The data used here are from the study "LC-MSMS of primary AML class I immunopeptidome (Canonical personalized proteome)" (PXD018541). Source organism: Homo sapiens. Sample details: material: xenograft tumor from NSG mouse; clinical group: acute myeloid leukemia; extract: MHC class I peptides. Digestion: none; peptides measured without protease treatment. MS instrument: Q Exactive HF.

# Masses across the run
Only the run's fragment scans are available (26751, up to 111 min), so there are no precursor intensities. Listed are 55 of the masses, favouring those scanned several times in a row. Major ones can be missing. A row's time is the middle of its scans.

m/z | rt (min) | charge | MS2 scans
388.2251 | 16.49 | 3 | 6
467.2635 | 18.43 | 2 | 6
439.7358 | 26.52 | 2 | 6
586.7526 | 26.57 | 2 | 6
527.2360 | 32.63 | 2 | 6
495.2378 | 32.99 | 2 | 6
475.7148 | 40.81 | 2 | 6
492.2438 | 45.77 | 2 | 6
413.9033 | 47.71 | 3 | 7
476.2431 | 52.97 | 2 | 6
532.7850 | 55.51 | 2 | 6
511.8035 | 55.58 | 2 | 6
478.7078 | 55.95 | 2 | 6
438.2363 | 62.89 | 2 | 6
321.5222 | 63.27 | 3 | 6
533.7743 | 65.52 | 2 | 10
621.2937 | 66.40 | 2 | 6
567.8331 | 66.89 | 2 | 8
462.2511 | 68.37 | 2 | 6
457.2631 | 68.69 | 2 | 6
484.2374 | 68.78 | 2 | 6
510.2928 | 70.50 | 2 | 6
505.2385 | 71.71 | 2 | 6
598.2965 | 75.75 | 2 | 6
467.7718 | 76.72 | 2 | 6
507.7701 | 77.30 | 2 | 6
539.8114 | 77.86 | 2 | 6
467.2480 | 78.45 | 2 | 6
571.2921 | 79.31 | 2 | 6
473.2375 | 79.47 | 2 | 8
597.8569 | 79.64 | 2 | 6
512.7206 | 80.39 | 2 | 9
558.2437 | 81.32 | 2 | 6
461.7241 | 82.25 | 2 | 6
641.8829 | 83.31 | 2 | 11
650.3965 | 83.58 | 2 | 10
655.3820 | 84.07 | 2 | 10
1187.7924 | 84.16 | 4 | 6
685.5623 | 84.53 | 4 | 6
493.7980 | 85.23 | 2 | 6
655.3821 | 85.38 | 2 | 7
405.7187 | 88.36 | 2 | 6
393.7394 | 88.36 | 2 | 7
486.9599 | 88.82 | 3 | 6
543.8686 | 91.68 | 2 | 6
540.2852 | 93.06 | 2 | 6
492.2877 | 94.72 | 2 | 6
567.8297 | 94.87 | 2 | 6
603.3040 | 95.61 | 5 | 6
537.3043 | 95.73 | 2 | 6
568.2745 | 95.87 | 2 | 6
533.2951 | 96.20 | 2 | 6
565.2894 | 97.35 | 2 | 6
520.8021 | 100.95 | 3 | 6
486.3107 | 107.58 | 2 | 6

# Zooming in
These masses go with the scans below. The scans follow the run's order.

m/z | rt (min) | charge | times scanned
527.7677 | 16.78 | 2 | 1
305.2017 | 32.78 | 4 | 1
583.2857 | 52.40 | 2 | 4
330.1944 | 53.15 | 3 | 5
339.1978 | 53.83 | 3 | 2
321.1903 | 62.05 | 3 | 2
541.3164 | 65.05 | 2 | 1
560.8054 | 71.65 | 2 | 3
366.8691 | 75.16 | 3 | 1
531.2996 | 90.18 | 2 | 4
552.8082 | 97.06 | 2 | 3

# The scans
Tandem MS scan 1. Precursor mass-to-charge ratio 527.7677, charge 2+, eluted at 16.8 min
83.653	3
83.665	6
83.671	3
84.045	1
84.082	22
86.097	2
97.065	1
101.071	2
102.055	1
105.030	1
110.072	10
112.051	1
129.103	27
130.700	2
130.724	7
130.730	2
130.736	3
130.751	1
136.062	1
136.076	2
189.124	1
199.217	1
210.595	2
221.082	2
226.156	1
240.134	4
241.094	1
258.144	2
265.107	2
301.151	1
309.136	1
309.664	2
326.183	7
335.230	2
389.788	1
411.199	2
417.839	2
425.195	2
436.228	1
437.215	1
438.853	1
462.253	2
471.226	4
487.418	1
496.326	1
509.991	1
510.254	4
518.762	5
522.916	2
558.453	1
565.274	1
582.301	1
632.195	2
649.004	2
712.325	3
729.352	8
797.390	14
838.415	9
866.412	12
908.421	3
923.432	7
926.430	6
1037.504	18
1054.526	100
What each peak is: {"immonium E-H2O": 84.045, "immonium K-NH3": 84.082, "immonium L/I": 86.097, "immonium Q": 101.071, "immonium E": 102.055, "immonium H": 110.072, "y2": 189.124, "b2-H2O": 240.134, "b2": 258.144, "b5^2": 301.151, "y3": 326.183, "b7-NH3^2": 425.195, "y4-H2O": 436.228, "y4-NH3": 437.215, "parent-H2O^2": 518.762, "y5-NH3": 565.274, "y5": 582.301, "b6-NH3": 712.325, "b6": 729.352, "y7": 797.390, "a7": 838.415, "b7": 866.412, "y8-H2O": 908.421, "b8": 923.432, "y8": 926.430, "parent": 1054.526}
Match: KESQQQHGL, probability 99%

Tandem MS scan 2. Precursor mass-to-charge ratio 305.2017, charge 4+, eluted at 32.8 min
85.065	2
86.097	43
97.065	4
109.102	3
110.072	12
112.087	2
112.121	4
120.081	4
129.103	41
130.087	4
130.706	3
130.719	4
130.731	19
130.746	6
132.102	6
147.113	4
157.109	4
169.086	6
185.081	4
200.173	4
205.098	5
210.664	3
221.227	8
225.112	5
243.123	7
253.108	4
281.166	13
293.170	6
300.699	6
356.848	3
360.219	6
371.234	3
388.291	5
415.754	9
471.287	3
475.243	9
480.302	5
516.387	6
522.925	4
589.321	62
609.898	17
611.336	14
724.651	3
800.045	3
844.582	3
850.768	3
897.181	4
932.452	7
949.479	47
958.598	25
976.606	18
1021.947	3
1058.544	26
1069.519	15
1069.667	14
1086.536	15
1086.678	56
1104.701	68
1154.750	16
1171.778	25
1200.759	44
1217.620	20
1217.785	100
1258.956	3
What each peak is: {"immonium L/I": 86.097, "immonium R-NH3": 112.087, "immonium F": 120.081, "y1": 132.102, "b2^2": 157.109, "parent-H2O^4": 300.699, "y3": 388.291, "b6^2": 415.754, "b7-NH3^2": 471.287, "y4": 516.387, "b4": 589.321, "b7": 958.598, "b8-NH3": 1069.667, "b8": 1086.678, "parent": 1217.785}
Match: RRFEIKKKL, probability 99%

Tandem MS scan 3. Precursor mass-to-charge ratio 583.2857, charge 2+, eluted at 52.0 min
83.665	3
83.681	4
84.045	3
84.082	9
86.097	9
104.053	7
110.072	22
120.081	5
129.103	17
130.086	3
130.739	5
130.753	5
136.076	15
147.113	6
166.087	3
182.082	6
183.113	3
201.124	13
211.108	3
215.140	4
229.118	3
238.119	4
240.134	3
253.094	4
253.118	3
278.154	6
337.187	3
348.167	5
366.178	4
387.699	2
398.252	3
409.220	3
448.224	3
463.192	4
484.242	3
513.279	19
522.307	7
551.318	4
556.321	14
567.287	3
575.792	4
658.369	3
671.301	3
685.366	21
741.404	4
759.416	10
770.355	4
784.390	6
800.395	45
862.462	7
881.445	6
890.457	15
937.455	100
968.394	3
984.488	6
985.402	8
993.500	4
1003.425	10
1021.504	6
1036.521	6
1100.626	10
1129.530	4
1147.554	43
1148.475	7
What each peak is: {"immonium E-H2O": 84.045, "immonium L/I": 86.097, "immonium H": 110.072, "immonium Y": 136.076, "y1": 182.082, "a2": 201.124, "b2-H2O": 211.108, "b2": 229.118, "int HD": 253.094, "y2": 253.118, "b3-H2O": 348.167, "b3": 366.178, "y3": 409.220, "b7-H2O^2": 448.224, "b4-H2O": 463.192, "y4": 522.307, "y5": 685.366, "y6": 800.395, "y7": 937.455, "b8": 984.488, "y8": 1036.521}
Match: EVHDYIRAY, probability 99%

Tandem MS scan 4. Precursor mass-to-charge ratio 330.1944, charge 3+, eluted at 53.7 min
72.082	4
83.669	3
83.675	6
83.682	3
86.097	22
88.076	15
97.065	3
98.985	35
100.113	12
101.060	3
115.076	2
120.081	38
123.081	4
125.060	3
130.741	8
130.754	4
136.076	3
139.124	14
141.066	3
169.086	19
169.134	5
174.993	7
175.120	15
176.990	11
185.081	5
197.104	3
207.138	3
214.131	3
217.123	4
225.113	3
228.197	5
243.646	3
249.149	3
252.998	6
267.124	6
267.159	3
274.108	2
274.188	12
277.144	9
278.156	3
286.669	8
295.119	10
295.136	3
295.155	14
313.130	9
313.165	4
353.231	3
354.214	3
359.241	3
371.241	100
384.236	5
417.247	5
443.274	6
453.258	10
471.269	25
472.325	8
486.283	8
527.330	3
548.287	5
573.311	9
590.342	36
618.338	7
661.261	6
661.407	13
What each peak is: {"immonium V": 72.082, "immonium L/I": 86.097, "immonium F": 120.081, "y1": 175.120, "b2-NH3": 197.104, "b2": 214.131, "y2": 274.188, "y3-H2O": 353.231, "y3-NH3": 354.214, "y3": 371.241, "b4": 384.236, "a5": 443.274, "b5-H2O": 453.258, "b5": 471.269, "a6": 590.342, "b6": 618.338}
Match: GRLGSFPVR, probability 99%

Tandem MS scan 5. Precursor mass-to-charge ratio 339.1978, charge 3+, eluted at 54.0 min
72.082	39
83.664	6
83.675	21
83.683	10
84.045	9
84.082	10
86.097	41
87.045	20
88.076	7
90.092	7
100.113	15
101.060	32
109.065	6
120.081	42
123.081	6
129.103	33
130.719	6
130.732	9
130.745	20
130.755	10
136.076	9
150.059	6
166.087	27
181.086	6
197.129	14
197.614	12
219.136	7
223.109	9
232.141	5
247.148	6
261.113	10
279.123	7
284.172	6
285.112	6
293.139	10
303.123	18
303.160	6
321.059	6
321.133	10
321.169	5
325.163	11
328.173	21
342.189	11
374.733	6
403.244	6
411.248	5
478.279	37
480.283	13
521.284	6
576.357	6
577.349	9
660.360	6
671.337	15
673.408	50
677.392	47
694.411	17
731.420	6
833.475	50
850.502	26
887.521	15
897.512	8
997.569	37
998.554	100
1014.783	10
What each peak is: {"immonium V": 72.082, "immonium Q-NH3": 84.045, "immonium F": 120.081, "y1": 166.087, "y2": 223.109, "b3-NH3": 325.163, "b3": 342.189, "y4": 478.279, "b5-NH3": 521.284, "y5": 577.349, "b6-NH3": 677.392, "b6": 694.411, "y7": 731.420, "b8-NH3": 833.475, "b8": 850.502, "y8": 887.521}
Match: QRGPVRVGF, probability 99%

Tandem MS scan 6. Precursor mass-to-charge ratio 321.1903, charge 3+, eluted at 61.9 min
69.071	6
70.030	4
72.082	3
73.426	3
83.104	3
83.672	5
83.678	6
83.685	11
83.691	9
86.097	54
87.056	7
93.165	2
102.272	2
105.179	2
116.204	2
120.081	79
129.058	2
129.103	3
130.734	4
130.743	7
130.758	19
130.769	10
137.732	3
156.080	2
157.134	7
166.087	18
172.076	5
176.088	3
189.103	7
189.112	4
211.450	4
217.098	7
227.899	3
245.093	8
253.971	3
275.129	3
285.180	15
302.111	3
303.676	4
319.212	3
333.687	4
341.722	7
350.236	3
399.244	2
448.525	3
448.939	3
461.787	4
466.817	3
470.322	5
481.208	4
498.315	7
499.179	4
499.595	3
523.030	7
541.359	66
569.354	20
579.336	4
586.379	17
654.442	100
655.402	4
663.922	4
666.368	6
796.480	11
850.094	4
What each peak is: {"immonium V": 72.082, "immonium L/I": 86.097, "immonium N": 87.056, "immonium F": 120.081, "y1": 166.087, "b6^2": 285.180, "b7^2": 341.722, "b4": 399.244, "a5": 470.322, "b5": 498.315, "a6": 541.359, "b6": 569.354, "b8": 796.480}
Match: GRKGVAINF, probability 98%

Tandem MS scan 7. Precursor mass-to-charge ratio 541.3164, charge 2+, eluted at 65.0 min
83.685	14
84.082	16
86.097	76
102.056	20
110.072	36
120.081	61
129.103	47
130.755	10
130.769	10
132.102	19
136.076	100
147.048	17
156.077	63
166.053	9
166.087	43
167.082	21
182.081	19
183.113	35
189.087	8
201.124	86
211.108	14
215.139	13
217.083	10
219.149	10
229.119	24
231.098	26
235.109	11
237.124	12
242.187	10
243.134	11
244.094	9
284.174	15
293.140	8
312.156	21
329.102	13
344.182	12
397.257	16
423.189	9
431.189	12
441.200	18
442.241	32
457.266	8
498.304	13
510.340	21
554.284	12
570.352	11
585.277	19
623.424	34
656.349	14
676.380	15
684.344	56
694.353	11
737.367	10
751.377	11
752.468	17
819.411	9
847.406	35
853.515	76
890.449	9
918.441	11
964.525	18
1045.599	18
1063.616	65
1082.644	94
What each peak is: {"immonium K-NH3": 84.082, "immonium L/I": 86.097, "a1": 102.056, "immonium H": 110.072, "y1": 156.077, "a2": 201.124, "b2-H2O": 211.108, "b2": 229.119, "y2": 284.174, "b3-H2O": 312.156, "int TEL": 344.182, "y3": 397.257, "b4-H2O": 441.200, "int TELL": 457.266, "y4": 510.340, "b5-H2O": 554.284, "y5": 623.424, "y6": 752.468, "y7": 853.515}
Match: EVTELLLKH, probability 99%
Likely interfering peptide: RENNAVYAF, charge 2, m/z 542.26; its peaks: y1 166.087, y2 237.124, b5 585.277, b6 684.344, b7 847.406, b8 918.441

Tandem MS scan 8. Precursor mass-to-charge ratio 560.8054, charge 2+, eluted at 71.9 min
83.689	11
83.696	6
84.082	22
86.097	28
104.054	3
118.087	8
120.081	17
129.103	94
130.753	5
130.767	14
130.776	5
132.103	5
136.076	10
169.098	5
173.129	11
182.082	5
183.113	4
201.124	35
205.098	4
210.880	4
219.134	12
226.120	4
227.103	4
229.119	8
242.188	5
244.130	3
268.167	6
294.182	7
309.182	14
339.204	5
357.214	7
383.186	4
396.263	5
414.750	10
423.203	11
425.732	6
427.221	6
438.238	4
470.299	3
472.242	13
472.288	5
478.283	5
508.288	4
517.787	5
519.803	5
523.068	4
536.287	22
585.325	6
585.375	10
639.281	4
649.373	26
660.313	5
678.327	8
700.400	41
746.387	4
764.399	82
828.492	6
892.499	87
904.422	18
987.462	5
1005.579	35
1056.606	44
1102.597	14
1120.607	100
What each peak is: {"immonium K-NH3": 84.082, "immonium L/I": 86.097, "immonium M": 104.054, "a2": 201.124, "b2": 229.119, "b3-H2O": 339.204, "b3": 357.214, "y3": 423.203, "y7-NH3^2": 438.238, "int LKDL": 470.299, "b4": 472.242, "y4-CH4SO": 472.288, "b8^2": 478.283, "y4": 536.287, "b5": 585.325, "y5-CH4SO": 585.375, "y5": 649.373, "y6-CH4SO": 700.400, "y6-H2O": 746.387, "y6": 764.399, "y7-CH4SO": 828.492, "y7": 892.499, "y8": 1005.579, "parent": 1120.607}
Match: DLKDLITRM(ox), probability 99%

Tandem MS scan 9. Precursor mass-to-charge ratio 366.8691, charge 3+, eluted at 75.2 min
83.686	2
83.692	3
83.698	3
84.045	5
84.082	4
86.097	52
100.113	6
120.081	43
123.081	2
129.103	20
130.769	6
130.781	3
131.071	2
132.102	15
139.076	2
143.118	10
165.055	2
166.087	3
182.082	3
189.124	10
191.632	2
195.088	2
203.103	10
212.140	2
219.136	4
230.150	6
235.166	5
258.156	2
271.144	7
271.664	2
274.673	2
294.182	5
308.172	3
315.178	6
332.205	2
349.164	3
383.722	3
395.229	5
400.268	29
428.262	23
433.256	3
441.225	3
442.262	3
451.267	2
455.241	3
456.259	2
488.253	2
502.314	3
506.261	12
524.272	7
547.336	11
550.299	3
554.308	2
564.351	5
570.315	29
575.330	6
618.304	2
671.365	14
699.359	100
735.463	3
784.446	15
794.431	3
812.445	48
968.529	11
What each peak is: {"immonium E-H2O": 84.045, "immonium K-NH3": 84.082, "immonium L/I": 86.097, "immonium F": 120.081, "y1": 166.087, "b2": 258.156, "y2": 294.182, "b3": 315.178, "y3": 395.229, "a4": 400.268, "b4": 428.262, "y4-H2O": 506.261, "y4": 524.272, "a5": 547.336, "b5": 575.330}
Match: TRGIFETKF, probability 99%

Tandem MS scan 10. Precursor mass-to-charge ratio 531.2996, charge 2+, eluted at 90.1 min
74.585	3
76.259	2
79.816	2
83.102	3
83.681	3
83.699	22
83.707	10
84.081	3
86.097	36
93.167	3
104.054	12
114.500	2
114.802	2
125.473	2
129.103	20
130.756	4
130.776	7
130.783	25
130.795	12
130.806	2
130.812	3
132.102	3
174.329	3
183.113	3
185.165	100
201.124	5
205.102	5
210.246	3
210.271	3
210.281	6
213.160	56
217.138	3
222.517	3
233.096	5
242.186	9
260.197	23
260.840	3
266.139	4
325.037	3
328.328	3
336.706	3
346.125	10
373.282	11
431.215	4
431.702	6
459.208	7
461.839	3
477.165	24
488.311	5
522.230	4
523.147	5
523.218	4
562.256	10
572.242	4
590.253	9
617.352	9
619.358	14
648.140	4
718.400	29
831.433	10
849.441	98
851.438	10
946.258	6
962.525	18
What each peak is: {"immonium K-NH3": 84.081, "immonium L/I": 86.097, "immonium M": 104.054, "y1": 132.102, "a2": 185.165, "int MT-CO": 205.102, "b2": 213.160, "int MT": 233.096, "y2-H2O": 242.186, "y2": 260.197, "int TED": 346.125, "y3": 373.282, "int TEDI": 459.208, "int MTED": 477.165, "y4": 488.311, "y5": 617.352, "y6": 718.400, "y7-H2O": 831.433, "y7": 849.441, "y8": 962.525}
Match: VLMTEDIKL, probability 99%

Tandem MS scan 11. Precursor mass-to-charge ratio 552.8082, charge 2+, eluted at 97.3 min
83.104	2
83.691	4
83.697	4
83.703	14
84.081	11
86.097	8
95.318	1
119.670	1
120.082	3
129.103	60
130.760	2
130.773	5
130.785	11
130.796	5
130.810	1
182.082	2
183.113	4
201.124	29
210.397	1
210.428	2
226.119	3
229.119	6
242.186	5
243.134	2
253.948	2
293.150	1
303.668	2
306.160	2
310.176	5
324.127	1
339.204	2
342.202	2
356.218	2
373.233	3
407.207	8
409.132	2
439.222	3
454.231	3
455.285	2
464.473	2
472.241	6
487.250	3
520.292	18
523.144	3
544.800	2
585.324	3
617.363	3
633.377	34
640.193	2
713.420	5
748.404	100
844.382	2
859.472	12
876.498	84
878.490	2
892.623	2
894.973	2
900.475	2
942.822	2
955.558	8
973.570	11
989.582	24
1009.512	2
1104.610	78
Relative to scan 8, the neutral mass is about 15.99 Da lighter. Shared peaks include scan 8's b2, b4 and b5. Moved by the same mass: scan 8's y3 to 407.207, y4 to 520.292, y5 to 633.377, y6 to 748.404, y7 to 876.498.
What each peak is: {"immonium K-NH3": 84.081, "immonium L/I": 86.097, "a2": 201.124, "b2": 229.119, "int LK": 242.186, "y2": 306.160, "b3-H2O": 339.204, "int DLI": 342.202, "y3": 407.207, "b4-H2O": 454.231, "b4": 472.241, "y4": 520.292, "b5": 585.324, "y5": 633.377, "y6": 748.404, "y7-NH3": 859.472, "y7": 876.498, "b8": 955.558, "y8": 989.582, "parent": 1104.610}
Match: DLKDLITRM, probability 99%

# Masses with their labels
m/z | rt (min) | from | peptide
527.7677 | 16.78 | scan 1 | KESQQQHGL
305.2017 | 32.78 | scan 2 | RRFEIKKKL
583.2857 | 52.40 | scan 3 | EVHDYIRAY
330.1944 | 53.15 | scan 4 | GRLGSFPVR
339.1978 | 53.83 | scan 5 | QRGPVRVGF
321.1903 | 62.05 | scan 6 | GRKGVAINF
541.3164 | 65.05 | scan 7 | EVTELLLKH
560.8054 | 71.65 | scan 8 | DLKDLITRM(ox)
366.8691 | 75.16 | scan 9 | TRGIFETKF
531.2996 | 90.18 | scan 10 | VLMTEDIKL
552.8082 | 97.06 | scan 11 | DLKDLITRM